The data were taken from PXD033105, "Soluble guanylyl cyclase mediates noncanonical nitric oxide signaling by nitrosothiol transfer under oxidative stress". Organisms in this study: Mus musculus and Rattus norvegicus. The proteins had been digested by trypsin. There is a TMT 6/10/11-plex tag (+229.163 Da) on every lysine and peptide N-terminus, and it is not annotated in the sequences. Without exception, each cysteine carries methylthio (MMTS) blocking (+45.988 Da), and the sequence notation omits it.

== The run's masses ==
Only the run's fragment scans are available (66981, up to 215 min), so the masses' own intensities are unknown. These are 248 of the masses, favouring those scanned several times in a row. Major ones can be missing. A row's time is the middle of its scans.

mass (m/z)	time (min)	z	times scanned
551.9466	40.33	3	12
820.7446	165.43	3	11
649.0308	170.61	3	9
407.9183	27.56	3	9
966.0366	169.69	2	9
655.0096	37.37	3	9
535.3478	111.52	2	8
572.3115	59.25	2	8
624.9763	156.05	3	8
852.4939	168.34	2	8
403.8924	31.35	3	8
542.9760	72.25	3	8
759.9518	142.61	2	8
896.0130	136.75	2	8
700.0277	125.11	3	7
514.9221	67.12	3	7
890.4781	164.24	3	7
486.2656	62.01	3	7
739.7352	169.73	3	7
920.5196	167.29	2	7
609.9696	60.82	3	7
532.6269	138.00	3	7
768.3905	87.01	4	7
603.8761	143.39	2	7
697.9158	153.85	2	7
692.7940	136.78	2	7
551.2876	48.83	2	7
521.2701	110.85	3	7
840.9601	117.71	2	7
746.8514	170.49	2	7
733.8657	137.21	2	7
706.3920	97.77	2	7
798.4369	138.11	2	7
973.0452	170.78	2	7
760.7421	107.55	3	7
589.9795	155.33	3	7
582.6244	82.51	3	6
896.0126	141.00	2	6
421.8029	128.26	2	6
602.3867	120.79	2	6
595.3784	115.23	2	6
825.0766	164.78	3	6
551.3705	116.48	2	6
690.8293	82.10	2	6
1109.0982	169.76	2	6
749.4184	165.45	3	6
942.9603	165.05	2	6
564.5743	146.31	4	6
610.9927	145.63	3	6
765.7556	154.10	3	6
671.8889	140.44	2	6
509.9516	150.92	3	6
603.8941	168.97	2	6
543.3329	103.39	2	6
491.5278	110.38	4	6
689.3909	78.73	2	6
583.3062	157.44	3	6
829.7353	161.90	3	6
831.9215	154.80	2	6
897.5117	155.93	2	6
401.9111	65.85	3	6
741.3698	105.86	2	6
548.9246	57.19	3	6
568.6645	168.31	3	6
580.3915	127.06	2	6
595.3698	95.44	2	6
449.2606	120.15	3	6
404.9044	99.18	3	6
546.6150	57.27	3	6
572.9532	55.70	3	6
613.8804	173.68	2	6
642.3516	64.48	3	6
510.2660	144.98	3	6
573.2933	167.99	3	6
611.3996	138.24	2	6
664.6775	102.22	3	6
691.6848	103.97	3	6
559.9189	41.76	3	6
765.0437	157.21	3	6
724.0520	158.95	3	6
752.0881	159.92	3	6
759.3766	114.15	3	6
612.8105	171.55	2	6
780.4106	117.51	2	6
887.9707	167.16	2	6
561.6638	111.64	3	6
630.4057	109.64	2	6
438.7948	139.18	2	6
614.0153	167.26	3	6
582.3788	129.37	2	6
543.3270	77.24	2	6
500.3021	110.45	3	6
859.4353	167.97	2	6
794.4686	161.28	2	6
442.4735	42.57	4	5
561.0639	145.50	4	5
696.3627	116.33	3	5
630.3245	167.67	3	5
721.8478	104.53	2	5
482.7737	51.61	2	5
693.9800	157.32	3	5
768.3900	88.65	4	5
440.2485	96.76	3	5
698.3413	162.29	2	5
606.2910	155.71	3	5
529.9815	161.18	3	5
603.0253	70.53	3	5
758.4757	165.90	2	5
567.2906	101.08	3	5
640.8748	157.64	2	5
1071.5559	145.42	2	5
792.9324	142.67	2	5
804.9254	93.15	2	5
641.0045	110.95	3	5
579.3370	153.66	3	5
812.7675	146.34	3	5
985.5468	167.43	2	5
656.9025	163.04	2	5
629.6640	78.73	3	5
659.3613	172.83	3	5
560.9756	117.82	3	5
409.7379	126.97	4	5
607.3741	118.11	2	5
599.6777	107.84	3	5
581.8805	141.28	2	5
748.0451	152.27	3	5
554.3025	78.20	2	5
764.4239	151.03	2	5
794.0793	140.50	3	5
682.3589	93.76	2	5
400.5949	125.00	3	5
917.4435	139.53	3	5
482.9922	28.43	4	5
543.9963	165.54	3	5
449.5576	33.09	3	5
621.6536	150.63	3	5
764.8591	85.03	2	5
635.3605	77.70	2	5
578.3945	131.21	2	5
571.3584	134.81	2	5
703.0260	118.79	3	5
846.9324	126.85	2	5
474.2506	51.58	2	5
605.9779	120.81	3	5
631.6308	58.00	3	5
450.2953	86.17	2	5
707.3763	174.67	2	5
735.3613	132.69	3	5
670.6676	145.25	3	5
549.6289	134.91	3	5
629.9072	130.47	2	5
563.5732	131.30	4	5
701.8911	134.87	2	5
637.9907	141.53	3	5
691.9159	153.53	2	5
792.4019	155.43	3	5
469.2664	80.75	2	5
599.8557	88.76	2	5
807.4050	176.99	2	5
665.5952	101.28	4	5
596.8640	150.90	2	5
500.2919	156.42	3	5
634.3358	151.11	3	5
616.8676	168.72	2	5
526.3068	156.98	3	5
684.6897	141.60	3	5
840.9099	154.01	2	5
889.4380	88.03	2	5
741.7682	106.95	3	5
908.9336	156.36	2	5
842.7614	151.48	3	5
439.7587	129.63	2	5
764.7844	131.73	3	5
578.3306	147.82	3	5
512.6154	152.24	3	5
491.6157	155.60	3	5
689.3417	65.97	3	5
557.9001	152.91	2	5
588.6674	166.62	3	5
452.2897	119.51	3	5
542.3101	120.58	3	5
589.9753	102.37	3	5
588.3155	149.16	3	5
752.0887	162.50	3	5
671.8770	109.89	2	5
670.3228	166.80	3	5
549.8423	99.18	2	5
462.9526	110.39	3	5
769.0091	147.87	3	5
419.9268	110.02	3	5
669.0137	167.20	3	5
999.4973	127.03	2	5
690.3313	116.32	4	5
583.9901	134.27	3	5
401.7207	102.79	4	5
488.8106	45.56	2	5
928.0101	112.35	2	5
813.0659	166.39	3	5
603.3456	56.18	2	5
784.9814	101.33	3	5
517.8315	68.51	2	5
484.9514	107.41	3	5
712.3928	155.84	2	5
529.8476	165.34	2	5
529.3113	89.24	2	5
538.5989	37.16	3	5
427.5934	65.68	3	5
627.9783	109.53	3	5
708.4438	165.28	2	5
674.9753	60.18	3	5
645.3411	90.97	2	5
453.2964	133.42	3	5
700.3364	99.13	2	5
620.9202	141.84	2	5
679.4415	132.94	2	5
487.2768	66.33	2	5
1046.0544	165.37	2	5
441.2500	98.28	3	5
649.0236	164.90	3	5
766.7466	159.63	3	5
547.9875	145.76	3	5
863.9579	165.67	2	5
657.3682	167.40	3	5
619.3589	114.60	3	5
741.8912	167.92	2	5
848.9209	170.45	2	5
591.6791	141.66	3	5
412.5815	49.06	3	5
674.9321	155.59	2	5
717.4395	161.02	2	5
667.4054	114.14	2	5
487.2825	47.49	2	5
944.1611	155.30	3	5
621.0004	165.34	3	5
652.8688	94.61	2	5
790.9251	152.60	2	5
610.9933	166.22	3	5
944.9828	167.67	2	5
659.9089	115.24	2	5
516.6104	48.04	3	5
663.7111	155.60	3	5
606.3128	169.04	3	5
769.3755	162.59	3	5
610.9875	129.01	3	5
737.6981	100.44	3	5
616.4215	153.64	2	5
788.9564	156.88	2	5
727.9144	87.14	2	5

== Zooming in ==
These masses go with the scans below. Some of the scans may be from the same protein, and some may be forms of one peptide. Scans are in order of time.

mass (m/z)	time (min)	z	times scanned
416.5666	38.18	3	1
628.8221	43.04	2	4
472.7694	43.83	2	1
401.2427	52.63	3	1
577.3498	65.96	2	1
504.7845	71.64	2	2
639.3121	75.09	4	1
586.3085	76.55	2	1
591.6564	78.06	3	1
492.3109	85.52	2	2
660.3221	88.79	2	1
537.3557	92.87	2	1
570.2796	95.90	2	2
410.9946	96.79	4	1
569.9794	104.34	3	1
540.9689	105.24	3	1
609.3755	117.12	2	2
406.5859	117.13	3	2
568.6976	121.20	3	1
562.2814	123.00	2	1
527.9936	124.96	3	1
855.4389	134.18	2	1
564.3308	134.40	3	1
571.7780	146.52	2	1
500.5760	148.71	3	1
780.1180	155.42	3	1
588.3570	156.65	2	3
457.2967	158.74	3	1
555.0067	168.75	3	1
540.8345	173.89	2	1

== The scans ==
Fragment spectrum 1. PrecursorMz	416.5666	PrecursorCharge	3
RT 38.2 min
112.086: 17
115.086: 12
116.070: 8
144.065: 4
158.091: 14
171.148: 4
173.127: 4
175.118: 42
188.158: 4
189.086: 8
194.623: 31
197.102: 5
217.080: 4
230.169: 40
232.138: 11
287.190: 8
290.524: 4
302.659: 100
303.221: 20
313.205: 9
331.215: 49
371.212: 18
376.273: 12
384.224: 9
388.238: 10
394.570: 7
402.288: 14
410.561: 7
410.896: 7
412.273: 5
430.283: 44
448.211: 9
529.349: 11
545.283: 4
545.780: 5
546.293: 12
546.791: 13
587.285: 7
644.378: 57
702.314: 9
Best candidate: TVVDSEGRR (95%)
Peak annotations:
y5++ 302.659
b4+ 644.378
b1+ 331.215
b2+ 430.283
y1+ 175.118
whole tag 230.169
y3++ 194.623
a1+ 303.221
y3-NH3+ 371.212
immonium R-NH3 112.086
y1-NH3+ 158.091
a2+ 402.288
b3+ 529.349
y3+ 388.238
y6-NH3+ 702.314
y2-H2O+ 313.205
internal-SE-CO 189.086
y5-NH3+ 587.285
parent-H2O+++ iso1 410.896
parent-H2O+++ 410.561
b2-H2O+ 412.273
internal-SE 217.080

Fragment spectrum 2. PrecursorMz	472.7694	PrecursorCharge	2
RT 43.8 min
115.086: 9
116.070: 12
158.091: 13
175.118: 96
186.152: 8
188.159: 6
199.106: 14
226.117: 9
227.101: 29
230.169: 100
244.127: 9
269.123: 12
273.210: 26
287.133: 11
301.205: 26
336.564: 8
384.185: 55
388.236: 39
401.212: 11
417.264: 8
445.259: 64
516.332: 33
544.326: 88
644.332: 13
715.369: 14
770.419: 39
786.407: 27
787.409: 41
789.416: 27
Best candidate: ASGVPER (95%)
Peak annotations:
whole tag 230.169
y1+ 175.118
b4+ 544.326
b3+ 445.259
y3-NH3+ 384.185
b2+ 388.236
b6+ 770.419
a4+ 516.332
internal-PE 227.101
a1+ 273.210
b1+ 301.205
internal-PE-CO 199.106
y6+ 644.332
y1-NH3+ 158.091
y3+ 401.212
y2-NH3+ 287.133
internal-SGV-H2O 226.117
internal-SGV 244.127
a3+ 417.264

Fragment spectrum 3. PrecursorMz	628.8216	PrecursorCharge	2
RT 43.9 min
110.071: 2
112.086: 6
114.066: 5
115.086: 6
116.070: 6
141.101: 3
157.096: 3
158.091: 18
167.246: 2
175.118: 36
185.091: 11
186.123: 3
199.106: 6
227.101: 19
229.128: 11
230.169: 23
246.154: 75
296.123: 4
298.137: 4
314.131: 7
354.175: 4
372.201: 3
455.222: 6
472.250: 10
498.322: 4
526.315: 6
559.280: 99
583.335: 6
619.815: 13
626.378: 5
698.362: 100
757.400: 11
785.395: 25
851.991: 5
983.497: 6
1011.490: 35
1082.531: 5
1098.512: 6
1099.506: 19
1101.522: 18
Best candidate: none found

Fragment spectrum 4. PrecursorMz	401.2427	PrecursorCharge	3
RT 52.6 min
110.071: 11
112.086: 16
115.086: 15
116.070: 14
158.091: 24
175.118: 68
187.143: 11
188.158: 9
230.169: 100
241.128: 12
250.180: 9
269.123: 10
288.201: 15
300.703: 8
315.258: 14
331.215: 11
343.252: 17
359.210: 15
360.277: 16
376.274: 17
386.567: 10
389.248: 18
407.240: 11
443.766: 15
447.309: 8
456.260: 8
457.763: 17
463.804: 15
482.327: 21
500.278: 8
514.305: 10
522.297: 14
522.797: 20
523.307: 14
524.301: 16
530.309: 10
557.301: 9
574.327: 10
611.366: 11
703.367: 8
Best candidate: LREGQTLR (99%)
Peak annotations:
whole tag 230.169
y1+ 175.118
y1-NH3+ 158.091
b2-NH3+ 482.327
y3+ 389.248
b6++ 457.763
b1+ 343.252
immonium R-NH3 112.086
y2+ 288.201
a1+ 315.258
b3-NH3+ 611.366
b5++ 407.240
y5+ 574.327
b7++ 514.305
y5-NH3+ 557.301
b2++ 250.180
y6+ 703.367
y4-NH3+ 500.278

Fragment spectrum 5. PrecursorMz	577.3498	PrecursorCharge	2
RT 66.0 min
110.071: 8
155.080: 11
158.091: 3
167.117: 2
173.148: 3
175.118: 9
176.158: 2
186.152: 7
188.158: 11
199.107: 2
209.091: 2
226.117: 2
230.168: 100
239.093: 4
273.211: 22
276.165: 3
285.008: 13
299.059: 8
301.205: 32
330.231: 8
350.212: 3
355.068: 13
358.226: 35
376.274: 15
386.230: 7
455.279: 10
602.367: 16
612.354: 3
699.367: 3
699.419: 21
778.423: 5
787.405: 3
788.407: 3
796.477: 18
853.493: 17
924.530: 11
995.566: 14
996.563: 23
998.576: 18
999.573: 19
Best candidate: AGPPPEK (98%)
Peak annotations:
whole tag 230.168
b2+ 358.226
b1+ 301.205
a1+ 273.211
y4+ 699.419
y5+ 796.477
y6+ 853.493
y3+ 602.367
y1+ 376.274
b3+ 455.279
a2+ 330.231
b6+ 778.423
y4++ 350.212

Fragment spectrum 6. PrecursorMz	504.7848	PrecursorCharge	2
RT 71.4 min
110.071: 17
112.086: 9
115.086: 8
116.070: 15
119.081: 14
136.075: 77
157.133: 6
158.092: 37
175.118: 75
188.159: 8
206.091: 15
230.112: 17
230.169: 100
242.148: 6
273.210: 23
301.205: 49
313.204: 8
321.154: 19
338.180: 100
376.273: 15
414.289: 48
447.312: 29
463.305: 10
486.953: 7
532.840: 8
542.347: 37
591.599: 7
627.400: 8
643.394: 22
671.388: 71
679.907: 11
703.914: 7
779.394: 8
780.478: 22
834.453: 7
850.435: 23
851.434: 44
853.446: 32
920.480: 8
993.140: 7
Best candidate: no reliable match

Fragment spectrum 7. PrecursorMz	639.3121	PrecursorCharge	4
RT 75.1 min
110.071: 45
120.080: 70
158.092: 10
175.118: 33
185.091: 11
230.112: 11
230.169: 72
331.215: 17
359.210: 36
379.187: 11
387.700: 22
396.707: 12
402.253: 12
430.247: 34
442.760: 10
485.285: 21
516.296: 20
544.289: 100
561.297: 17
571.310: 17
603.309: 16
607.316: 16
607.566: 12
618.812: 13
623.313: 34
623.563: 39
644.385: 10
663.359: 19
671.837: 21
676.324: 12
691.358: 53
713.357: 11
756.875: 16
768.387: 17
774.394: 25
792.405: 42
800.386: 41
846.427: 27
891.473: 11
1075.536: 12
Best candidate: EANFTVSSM(ox)HGDM(ox)PQKER (99%)
Peak annotations:
b3+ 544.289
whole tag 230.169
immonium F 120.080
b4+ 691.358
immonium H 110.071
b5+ 792.405
parent-CH4SO++++ iso1 623.563
b1+ 359.210
b2+ 430.247
parent-CH4SO++++ 623.313
y1+ 175.118
b5-H2O+ 774.394
y9++ 671.837
a3+ 516.296
a4+ 663.359
y8-CH4SO++ 571.310
y3++ 331.215
y8++ 603.309
a2+ 402.253
b6+ 891.473
y1-NH3+ 158.092
y3-NH3+ 644.385

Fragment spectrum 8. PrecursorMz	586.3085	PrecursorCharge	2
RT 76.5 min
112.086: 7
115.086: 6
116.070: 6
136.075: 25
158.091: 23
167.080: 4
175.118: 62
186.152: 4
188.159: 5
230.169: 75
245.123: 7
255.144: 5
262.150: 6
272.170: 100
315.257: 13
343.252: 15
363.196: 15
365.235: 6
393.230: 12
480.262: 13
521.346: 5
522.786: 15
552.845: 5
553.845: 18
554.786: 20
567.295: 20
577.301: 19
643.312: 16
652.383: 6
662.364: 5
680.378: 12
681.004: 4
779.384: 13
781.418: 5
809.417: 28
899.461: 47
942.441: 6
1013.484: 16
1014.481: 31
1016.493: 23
Best candidate: YSSLETSR (99%)
Peak annotations:
whole tag 230.169
y1+ 175.118
b5+ 809.417
immonium Y 136.075
y1-NH3+ 158.091
b3+ 567.295
parent-H2O++ 577.301
y3+ 363.196
b2+ 480.262
y7+ 779.384
b1+ 393.230
b4+ 680.378
immonium R-NH3 112.086
y2-NH3+ 245.123
a4+ 652.383
y2+ 262.150
a1+ 365.235
b4-H2O+ 662.364

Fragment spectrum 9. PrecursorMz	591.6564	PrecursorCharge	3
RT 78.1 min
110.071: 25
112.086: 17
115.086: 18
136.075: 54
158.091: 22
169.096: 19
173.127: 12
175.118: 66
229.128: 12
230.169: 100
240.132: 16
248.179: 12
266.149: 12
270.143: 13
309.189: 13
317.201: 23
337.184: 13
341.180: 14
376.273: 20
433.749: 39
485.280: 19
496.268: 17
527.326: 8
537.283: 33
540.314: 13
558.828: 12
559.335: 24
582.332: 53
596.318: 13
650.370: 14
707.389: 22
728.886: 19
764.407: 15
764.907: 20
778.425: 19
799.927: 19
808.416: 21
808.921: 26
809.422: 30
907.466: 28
Best candidate: SYGLGAEQRPPAAAR (99%)
Peak annotations:
whole tag 230.169
y1+ 175.118
immonium Y 136.075
y6+ 582.332
y8++ 433.749
b3+ 537.283
b7+ 907.466
b1+ 317.201
y1-NH3+ 158.091
b5+ 707.389
b13++ iso1 764.907
y5+ 485.280
b6+ 778.425
internal-PA 169.096
b12++ 728.886
b14++ 799.927
immonium R-NH3 112.086
internal-PAA 240.132
b13++ 764.407
b4+ 650.370
b9++ 596.318
internal-PPAA 337.184
internal-PPA 266.149
y2-NH3+ 229.128

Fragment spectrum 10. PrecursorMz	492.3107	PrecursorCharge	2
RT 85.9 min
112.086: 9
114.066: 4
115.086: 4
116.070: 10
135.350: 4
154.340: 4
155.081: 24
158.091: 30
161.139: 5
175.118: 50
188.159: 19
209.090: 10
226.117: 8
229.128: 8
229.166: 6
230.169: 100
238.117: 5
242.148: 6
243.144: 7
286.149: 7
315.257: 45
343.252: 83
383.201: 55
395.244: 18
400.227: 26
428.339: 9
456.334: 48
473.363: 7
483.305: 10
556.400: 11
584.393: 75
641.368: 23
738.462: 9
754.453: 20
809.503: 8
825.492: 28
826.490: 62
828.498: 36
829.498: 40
Best candidate: LLQPGAR (90%)
Peak annotations:
whole tag 230.169
b1+ 343.252
b3+ 584.393
y4-NH3+ 383.201
y1+ 175.118
b2+ 456.334
a1+ 315.257
y1-NH3+ 158.091
y4+ 400.227
internal-PG 155.081
y6+ 641.368
a3+ 556.400
parent-H2O++ 483.305
a2+ 428.339
b5+ 738.462
immonium R-NH3 112.086
b6+ 809.503
internal-QP 226.117
y2-NH3+ 229.128
y3-NH3+ 286.149
internal-LQ 242.148

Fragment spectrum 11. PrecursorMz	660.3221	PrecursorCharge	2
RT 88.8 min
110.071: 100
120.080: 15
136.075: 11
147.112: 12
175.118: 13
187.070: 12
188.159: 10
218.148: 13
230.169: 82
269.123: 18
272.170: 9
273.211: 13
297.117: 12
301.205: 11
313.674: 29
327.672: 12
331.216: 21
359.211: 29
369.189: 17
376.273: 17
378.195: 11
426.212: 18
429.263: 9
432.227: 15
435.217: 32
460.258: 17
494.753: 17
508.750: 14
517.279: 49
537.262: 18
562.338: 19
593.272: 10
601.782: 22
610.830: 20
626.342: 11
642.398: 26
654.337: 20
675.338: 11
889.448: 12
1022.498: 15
Best candidate: ETGHTNFGEV (99%)
Peak annotations:
immonium H 110.071
whole tag 230.169
b3+ 517.279
b6++ 435.217
b1+ 359.211
b9++ 601.782
a1+ 331.216
b4+ 654.337
b8++ 537.262
b6-H2O++ 426.212
b2+ 460.258
b5-H2O++ 369.189
immonium F 120.080
b7++ 508.750
internal-GE 187.070
b5++ 378.195
a4+ 626.342
b9-NH3++ 593.272

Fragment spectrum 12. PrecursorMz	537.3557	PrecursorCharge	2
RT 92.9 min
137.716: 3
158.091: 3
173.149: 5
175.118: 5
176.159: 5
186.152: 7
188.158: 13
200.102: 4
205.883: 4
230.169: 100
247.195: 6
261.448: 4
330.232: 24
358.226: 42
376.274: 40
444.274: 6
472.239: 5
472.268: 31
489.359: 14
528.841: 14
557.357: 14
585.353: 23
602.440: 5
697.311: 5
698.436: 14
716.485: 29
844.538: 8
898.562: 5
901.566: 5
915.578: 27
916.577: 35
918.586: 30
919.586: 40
Best candidate: no peptide assigned

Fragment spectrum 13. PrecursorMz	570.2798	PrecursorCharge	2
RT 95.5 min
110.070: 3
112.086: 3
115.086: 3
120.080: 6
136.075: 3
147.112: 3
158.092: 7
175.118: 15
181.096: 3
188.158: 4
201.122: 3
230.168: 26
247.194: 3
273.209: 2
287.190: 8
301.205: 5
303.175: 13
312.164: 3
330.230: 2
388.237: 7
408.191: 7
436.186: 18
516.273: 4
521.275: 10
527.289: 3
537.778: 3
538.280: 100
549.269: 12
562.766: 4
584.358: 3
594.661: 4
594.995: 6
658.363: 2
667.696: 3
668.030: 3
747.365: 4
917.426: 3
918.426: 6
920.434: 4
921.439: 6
Best candidate: GCIPTM(ox)AR (99%)
Peak annotations:
parent-CH4SO++ 538.280
whole tag 230.168
b2+ 436.186
y1+ 175.118
b3+ 549.269
a3+ 521.275
b1+ 287.190
a2+ 408.191
y1-NH3+ 158.092
b5+ 747.365
y5-CH4SO+ 527.289
immonium R-NH3 112.086

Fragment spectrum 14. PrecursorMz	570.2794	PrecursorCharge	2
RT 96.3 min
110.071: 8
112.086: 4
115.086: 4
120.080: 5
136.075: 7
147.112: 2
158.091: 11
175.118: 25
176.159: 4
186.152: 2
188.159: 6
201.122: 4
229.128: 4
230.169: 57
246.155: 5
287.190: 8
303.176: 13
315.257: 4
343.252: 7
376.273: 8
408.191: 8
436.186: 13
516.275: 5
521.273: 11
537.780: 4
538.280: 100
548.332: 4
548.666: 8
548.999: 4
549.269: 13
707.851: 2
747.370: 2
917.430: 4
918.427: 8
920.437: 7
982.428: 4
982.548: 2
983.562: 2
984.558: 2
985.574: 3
Same precursor as scan 13. The peaks in common include scan 13's b1+, b2+, b3+, b5+ and y1+.
Best candidate: GCIPTM(ox)AR (99%)
Peak annotations:
parent-CH4SO++ 538.280
whole tag 230.169
y1+ 175.118
b3+ 549.269
b2+ 436.186
a3+ 521.273
y1-NH3+ 158.091
b1+ 287.190
a2+ 408.191
y2+ 246.155
immonium R-NH3 112.086
y2-NH3+ 229.128
b5+ 747.370

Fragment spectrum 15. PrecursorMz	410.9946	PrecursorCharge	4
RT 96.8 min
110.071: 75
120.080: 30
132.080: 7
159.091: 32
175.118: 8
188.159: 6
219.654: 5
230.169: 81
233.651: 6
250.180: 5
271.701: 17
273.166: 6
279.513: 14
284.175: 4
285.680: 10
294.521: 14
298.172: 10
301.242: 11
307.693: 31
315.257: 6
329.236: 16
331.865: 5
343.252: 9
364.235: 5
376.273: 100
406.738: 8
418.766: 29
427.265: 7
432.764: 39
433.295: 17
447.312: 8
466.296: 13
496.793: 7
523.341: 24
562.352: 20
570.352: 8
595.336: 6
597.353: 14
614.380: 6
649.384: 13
Best candidate: LRDLHQSWK (99%)
Peak annotations:
y1+ 376.273
whole tag 230.169
immonium H 110.071
b5++ 432.764
immonium W 159.091
b3++ 307.693
y2+ 562.352
b3-NH3+ 597.353
y3+ 649.384
b1+ 343.252
parent-NH3++++ 406.738
b6++ 496.793
b3+ 614.380
y2-NH3++ 273.166
a1+ 315.257
b4++ 364.235
b2++ 250.180

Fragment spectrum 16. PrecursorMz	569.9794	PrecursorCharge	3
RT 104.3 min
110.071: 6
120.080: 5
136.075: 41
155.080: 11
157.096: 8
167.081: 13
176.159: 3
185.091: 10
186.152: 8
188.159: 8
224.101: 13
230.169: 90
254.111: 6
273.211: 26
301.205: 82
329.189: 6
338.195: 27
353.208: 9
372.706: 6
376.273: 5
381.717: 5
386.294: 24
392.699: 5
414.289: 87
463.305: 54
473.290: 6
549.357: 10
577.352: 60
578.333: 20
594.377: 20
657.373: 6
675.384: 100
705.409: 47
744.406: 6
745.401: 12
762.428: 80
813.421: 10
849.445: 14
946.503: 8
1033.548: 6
Best candidate: AIYQGPSSPDKS (99%)
Peak annotations:
y4+ 675.384
whole tag 230.169
b2+ 414.289
b1+ 301.205
b5+ 762.428
b3+ 577.352
y2+ 463.305
b4+ 705.409
immonium Y 136.075
y4++ 338.195
a1+ 273.211
a2+ 386.294
y3+ 578.333
y6+ 849.445
internal-PS-H2O 167.081
b5-NH3+ 745.401
internal-GP 155.080
internal-PS 185.091
a3+ 549.357
internal-PS-CO 157.096
y5-H2O++ 372.706
y4-H2O++ 329.189
internal-DK 473.290
y5-H2O+ 744.406
y4-H2O+ 657.373
b8+ 1033.548

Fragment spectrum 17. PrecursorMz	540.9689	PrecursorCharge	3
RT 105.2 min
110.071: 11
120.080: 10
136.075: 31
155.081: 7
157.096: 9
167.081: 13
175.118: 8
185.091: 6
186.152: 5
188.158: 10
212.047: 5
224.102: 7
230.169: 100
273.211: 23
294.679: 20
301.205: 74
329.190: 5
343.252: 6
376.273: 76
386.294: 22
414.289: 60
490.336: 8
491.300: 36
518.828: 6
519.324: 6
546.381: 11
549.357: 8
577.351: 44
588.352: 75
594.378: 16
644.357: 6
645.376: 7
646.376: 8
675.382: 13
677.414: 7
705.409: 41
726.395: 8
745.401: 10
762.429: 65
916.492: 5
Relative to scan 16, the neutral mass is about 87.03 Da lighter. Recurring here: scan 16's b1+, b2+, b3+, b4+ and b5+. Moved by the same mass, divided by the ion's charge: that scan's y2+ to 376.273 (y1+ here), y3+ to 491.300 (y2+ here), y4+ to 588.352 (y3+ here), y4++ to 294.679 (y3++ here).
Best candidate: AIYQGPSSPDK (99%)
Peak annotations:
whole tag 230.169
y1+ 376.273
y3+ 588.352
b1+ 301.205
b5+ 762.429
b2+ 414.289
b3+ 577.351
b4+ 705.409
y2+ 491.300
immonium Y 136.075
a1+ 273.211
a2+ 386.294
y3++ 294.679
internal-PS-H2O 167.081
y4+ 675.382
b5-NH3+ 745.401
internal-PS-CO 157.096
a3+ 549.357
a4+ 677.414
internal-GP 155.081
internal-PS 185.091
y7+ 916.492
y4-H2O++ 329.190

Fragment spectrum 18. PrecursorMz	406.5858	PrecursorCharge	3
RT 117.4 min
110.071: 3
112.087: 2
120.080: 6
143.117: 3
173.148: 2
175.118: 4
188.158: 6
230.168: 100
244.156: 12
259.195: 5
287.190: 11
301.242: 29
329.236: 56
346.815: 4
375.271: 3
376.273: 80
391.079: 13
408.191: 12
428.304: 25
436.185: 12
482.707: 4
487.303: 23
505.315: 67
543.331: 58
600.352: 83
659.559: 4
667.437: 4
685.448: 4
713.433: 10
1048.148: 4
Best candidate: VVDGLEK (99%)
Peak annotations:
whole tag 230.168
b4+ 600.352
y1+ 376.273
y2+ 505.315
b3+ 543.331
b1+ 329.236
a1+ 301.242
b2+ 428.304
y2-H2O+ 487.303
y2-H2O++ 244.156
b5+ 713.433

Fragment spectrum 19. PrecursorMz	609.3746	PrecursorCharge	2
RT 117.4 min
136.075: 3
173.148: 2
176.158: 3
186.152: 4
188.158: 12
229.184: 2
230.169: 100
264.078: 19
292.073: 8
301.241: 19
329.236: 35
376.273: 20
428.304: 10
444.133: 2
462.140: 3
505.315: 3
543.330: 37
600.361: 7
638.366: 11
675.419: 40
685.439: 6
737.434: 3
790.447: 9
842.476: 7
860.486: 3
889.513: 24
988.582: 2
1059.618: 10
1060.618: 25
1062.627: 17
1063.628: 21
Same neutral mass as scan 18, in a different charge state and at about the same time. Recurring here: scan 18's b1+, b2+, b3+, y1+ and y2+.
Best candidate: VVDGLEK (99%)
Peak annotations:
whole tag 230.169
y4+ 675.419
b3+ 543.330
b1+ 329.236
y6+ 889.513
y1+ 376.273
a1+ 301.241
b2+ 428.304
y5+ 790.447
b6+ 842.476
y2+ 505.315

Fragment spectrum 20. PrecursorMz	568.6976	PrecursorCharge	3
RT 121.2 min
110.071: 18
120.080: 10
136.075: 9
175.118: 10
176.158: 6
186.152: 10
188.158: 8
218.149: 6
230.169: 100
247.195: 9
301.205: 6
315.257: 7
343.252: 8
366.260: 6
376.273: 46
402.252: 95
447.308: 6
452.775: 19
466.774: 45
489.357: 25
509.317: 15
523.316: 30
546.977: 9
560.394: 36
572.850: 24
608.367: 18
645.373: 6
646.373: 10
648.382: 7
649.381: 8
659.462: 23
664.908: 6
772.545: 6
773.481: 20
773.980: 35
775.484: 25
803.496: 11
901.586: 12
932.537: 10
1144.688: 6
Best candidate: KTDEIVALK (99%)
Peak annotations:
whole tag 230.169
b3++ 402.252
y1+ 376.273
b4++ 466.774
y3+ 560.394
b5++ 523.316
y2+ 489.357
b6++ 572.850
y4+ 659.462
b7++ 608.367
y6+ 901.586
b3+ 803.496
b4+ 932.537
b8++ 664.908
b6+ 1144.688
y5+ 772.545

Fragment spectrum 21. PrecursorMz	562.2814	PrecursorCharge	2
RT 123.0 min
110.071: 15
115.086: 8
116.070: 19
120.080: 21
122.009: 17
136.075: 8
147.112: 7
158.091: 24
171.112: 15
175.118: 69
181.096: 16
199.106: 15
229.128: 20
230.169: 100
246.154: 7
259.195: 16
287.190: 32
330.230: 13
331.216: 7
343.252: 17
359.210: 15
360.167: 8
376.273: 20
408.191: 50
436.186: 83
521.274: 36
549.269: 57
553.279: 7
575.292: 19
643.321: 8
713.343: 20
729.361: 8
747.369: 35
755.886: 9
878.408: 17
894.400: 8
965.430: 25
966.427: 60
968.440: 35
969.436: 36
Compared with scan 14, the neutral mass is about 16.00 Da lighter. Shared peaks include scan 14's b1+, b2+, b3+, b5+, y1+ and y2+.
Best candidate: GCIPTMAR (99%)
Peak annotations:
whole tag 230.169
b2+ 436.186
y1+ 175.118
b3+ 549.269
a2+ 408.191
a3+ 521.274
b5+ 747.369
b1+ 287.190
y1-NH3+ 158.091
y2-NH3+ 229.128
y5+ 575.292
b6+ 878.408
internal-PT-H2O 181.096
a1+ 259.195
internal-PT-CO 171.112
internal-PT 199.106
y3-NH3+ 360.167
b5-H2O+ 729.361
y2+ 246.154
parent-H2O++ 553.279

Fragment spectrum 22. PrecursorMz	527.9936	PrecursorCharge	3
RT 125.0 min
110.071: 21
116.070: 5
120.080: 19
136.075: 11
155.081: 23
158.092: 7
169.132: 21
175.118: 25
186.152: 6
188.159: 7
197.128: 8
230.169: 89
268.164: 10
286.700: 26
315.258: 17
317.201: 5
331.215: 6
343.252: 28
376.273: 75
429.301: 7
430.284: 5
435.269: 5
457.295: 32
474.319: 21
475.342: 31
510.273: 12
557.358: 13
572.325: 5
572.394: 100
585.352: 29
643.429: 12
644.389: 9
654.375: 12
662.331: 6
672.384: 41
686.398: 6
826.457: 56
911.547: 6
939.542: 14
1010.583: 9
Best candidate: LNQSPGLAPVK (99%)
Peak annotations:
y3+ 572.394
whole tag 230.169
y1+ 376.273
b6+ 826.457
b4+ 672.384
b2+ 457.295
y2+ 475.342
b3+ 585.352
b1+ 343.252
y3++ 286.700
internal-PG 155.081
internal-PV-CO 169.132
a1+ 315.258
b7+ 939.542
a3+ 557.358
y4+ 643.429
b4-H2O+ 654.375
internal-PGL 268.164
a4+ 644.389
b8+ 1010.583
internal-PV 197.128
a2+ 429.301
a7+ 911.547

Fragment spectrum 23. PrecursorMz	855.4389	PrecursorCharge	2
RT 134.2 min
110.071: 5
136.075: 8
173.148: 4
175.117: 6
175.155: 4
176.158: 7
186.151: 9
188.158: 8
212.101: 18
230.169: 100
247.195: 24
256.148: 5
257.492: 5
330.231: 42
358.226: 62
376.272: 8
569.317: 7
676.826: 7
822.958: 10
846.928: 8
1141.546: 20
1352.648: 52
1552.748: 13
Best candidate: QPNPGGELCYK (35%)
Peak annotations:
whole tag 230.169
b1+ 358.226
y10+ 1352.648
a1+ 330.231
y8+ 1141.546
internal-PN 212.101
immonium Y 136.075
y1+ 376.272
parent-NH3++ 846.928
y10++ 676.826
b3+ 569.317

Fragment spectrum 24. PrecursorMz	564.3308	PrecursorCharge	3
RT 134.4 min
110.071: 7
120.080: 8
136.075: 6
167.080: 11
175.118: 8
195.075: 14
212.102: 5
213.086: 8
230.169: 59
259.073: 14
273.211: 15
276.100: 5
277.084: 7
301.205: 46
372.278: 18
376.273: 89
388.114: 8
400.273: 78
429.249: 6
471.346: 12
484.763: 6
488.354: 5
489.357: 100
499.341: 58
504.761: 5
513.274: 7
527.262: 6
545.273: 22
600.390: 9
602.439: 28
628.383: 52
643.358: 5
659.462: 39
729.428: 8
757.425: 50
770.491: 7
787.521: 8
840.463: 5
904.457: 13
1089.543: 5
Best candidate: AVVEEM(ox)QGLLK (99%)
Peak annotations:
y2+ 489.357
y1+ 376.273
b2+ 400.273
whole tag 230.169
b3+ 499.341
b4+ 628.383
b5+ 757.425
b1+ 301.205
y4+ 659.462
y3+ 602.439
a2+ 372.278
a1+ 273.211
internal-EM(ox)-H2O 259.073
b6+ 904.457
a3+ 471.346
a4+ 600.390
y5+ 787.521
a5+ 729.428
y5-NH3+ 770.491
internal-EM(ox) 277.084
b6-CH4SO+ 840.463
b8+ 1089.543
internal-M(ox)Q 276.100

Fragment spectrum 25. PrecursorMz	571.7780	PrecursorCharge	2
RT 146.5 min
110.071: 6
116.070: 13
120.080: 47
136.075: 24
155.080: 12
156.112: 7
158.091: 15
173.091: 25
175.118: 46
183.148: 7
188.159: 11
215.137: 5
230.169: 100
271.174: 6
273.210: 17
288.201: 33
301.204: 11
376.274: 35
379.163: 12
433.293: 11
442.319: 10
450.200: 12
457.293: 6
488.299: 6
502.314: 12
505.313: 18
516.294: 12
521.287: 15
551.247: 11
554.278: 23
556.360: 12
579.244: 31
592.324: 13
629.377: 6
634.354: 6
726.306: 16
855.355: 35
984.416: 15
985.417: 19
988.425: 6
Best candidate: CAEFELR (98%)
Peak annotations:
whole tag 230.169
immonium F 120.080
y1+ 175.118
b5+ 855.355
y2+ 288.201
b3+ 579.244
b4+ 726.306
y1-NH3+ 158.091
b1+ 379.163
b2+ 450.200
a3+ 551.247
y2-NH3+ 271.174

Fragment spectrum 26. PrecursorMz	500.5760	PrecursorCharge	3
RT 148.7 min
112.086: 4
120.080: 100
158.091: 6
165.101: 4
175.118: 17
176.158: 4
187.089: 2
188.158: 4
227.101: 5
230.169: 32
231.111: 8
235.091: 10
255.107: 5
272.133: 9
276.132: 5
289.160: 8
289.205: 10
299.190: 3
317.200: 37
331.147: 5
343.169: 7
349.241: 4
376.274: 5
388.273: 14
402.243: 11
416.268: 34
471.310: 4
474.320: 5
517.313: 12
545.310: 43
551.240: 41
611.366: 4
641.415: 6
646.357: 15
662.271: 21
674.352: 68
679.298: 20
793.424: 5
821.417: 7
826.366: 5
Best candidate: SVEEFQCLNR (99%)
Peak annotations:
immonium F 120.080
b4+ 674.352
b3+ 545.310
y4+ 551.240
b1+ 317.200
b2+ 416.268
whole tag 230.169
y5-NH3+ 662.271
y5+ 679.298
y1+ 175.118
a4+ 646.357
a2+ 388.273
a3+ 517.313
y3+ 402.243
a1+ 289.205
y2-NH3+ 272.133
y2+ 289.160
b5+ 821.417
y1-NH3+ 158.091
internal-FQ 276.132
a5+ 793.424
y6+ 826.366
immonium R-NH3 112.086

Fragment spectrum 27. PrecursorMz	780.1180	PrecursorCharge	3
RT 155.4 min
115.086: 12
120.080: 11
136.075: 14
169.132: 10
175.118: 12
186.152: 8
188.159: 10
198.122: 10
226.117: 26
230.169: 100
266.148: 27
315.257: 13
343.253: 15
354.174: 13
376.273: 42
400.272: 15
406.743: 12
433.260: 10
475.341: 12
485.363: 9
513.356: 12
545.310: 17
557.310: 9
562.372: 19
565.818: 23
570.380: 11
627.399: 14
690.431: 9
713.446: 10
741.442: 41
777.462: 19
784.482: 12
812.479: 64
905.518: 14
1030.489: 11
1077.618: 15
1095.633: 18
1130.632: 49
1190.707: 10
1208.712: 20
Best candidate: LGLGGNAPVSIPQQSQSVK (99%)
Peak annotations:
whole tag 230.169
b7+ 812.479
y8+ 1130.632
y1+ 376.273
b6+ 741.442
internal-PQ 226.117
y8++ 565.818
b11+ 1208.712
y3+ 562.372
y5+ 777.462
b10+ 1095.633
b10-H2O+ 1077.618
b2+ 400.272
b1+ 343.253
y6+ 905.518
b5+ 627.399
a1+ 315.257
internal-PQQ 354.174
y2+ 475.341
a7+ 784.482
b3+ 513.356
b4+ 570.380
internal-PQ-CO 198.122
b11-H2O+ 1190.707
a6+ 713.446
a3+ 485.363
y4+ 690.431
y8-NH3++ 557.310

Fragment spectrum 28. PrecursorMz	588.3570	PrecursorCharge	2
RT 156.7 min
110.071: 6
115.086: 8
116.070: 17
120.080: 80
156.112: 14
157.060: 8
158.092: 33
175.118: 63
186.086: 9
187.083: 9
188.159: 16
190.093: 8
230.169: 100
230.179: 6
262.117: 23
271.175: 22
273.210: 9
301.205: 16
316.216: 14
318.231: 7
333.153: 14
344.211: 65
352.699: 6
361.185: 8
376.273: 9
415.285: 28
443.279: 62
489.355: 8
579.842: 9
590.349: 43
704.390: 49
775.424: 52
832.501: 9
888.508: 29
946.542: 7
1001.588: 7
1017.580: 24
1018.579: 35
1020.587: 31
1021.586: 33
Best candidate: NVFNALIR (99%)
Peak annotations:
whole tag 230.169
immonium F 120.080
b1+ 344.211
y1+ 175.118
b2+ 443.279
b5+ 775.424
b4+ 704.390
b3+ 590.349
y1-NH3+ 158.092
b6+ 888.508
a2+ 415.285
internal-FN 262.117
y2-NH3+ 271.175
internal-FNA 333.153
a1+ 316.216
y7+ 832.501
internal-NA 186.086
parent-NH3++ 579.842
internal-VFN 361.185
b7+ 1001.588

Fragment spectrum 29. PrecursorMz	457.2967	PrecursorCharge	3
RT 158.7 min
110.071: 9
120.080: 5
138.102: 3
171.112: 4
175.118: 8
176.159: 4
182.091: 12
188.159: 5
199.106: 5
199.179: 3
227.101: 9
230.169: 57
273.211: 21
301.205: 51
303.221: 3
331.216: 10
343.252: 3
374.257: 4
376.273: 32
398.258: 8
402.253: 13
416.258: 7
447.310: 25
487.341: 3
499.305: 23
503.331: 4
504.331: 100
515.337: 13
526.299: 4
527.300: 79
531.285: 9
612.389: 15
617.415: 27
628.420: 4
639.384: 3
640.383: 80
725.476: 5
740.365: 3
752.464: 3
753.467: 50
Best candidate: APELLLGAK (99%)
Peak annotations:
y3+ 504.331
b4+ 640.383
b3+ 527.300
whole tag 230.169
b1+ 301.205
b5+ 753.467
y1+ 376.273
y4+ 617.415
y2+ 447.310
a3+ 499.305
a1+ 273.211
a4+ 612.389
internal-PE 227.101
b2+ 398.258
internal-PE-CO 199.106
a5+ 725.476
internal-LG 171.112

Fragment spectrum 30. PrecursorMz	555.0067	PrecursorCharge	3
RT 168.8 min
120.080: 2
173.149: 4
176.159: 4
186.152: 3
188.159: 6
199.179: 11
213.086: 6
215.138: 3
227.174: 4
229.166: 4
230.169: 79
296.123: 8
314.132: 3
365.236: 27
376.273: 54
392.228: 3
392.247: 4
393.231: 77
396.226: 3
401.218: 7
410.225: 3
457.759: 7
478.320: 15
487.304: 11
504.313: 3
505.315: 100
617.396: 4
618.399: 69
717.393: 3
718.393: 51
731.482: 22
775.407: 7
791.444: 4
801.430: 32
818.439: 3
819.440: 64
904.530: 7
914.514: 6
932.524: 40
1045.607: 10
Best candidate: YLPDTLLLEK (99%)
Peak annotations:
y2+ 505.315
whole tag 230.169
b1+ 393.231
y3+ 618.399
b5+ 819.440
y1+ 376.273
b4+ 718.393
b6+ 932.524
b5-H2O+ 801.430
a1+ 365.236
y4+ 731.482
a2+ 478.320
y2-H2O+ 487.304
internal-LL-CO 199.179
b7+ 1045.607
internal-PDT-H2O 296.123
a6+ 904.530
internal-PD 213.086
b6-H2O+ 914.514
internal-LL 227.174
a5+ 791.444
internal-TL 215.138
internal-PDT 314.132

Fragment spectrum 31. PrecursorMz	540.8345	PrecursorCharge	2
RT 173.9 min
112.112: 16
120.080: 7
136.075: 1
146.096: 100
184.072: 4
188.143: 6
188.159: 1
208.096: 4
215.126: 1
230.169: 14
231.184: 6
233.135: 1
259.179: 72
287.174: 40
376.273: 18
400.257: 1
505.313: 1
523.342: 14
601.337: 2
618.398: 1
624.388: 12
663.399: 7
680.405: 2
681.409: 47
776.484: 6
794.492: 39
Best candidate: no peptide assigned

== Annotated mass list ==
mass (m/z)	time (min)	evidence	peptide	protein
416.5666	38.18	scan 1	TVVDSEGRR	Hax1
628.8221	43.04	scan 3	no label	-
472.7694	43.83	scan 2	ASGVPER	Ttll12
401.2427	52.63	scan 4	LREGQTLR	Hax1
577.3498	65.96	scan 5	AGPPPEK	Cdk11b (or a close relative)
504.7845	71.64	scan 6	no label	-
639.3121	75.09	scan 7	EANFTVSSM(ox)HGDM(ox)PQKER	Eif4a3
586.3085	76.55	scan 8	YSSLETSR	Pggt1b
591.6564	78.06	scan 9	SYGLGAEQRPPAAAR	Adnp
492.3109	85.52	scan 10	LLQPGAR	Comt
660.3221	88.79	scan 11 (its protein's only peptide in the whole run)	ETGHTNFGEV	Yod1 (rests on one peptide)
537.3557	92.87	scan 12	no label	-
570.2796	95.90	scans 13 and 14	GCIPTM(ox)AR	Slc25a11
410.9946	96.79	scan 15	LRDLHQSWK	Pggt1b
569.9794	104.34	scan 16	AIYQGPSSPDKS	Comt
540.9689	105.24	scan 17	AIYQGPSSPDK	Comt
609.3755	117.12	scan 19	VVDGLEK	Comt
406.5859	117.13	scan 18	VVDGLEK	Comt
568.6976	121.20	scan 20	KTDEIVALK	Cdk11b
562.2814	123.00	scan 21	GCIPTMAR	Slc25a11
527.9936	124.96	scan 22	LNQSPGLAPVK	Adnp
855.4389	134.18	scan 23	QPNPGGELCYK (only a guess)	Ttll12, if the peptide is right
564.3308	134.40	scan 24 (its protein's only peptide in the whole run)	AVVEEM(ox)QGLLK	Tbl2 (rests on one peptide)
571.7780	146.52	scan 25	CAEFELR	Plcg2
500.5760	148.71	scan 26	SVEEFQCLNR	Cdk11b
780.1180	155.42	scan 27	LGLGGNAPVSIPQQSQSVK	Adnp
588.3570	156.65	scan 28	NVFNALIR	Slc25a11
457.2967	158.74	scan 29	APELLLGAK	Cdk11b
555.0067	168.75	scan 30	YLPDTLLLEK	Comt
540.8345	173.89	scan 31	no label	-

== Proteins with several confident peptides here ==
- Scans 1 and 4: 2 peptides of HCLS1-associated protein X-1 (Hax1, Q7TSE9, Rattus norvegicus). These scans cover residues 118-125 and 227-235 of its 278 residues.
- Scans 5, 20, 26 and 29: 4 peptides of Cyclin-dependent kinase 11B (Cdk11b, P46892, Rattus norvegicus). These scans cover residues 39-45, 75-84, 100-108 and 246-254 of its 436 residues. 1 of the peptides could also come from a close relative.
- Scans 8 and 15: 2 peptides of Geranylgeranyl transferase type-1 subunit beta (Pggt1b, P53610, Rattus norvegicus). These scans cover residues 40-47 and 354-362 of its 377 residues.
- Scans 9, 22 and 27: 3 peptides of Activity-dependent neuroprotector homeobox protein (Adnp, Q9JKL8, Rattus norvegicus). These scans cover residues 349-367, 377-391 and 706-716 of its 1103 residues.
- Scans 10, 16, 17, 18, 19 and 30: 5 peptides of Catechol O-methyltransferase (Comt, P22734, Rattus norvegicus). These scans cover residues 122-128, 190-199 and 246-264 of its 264 residues.
- Scans 13, 14, 21 and 28: 2 peptides of Mitochondrial 2-oxoglutarate/malate carrier protein (Slc25a11, P97700, Rattus norvegicus). These scans cover residues 163-170 and 183-190 of its 314 residues.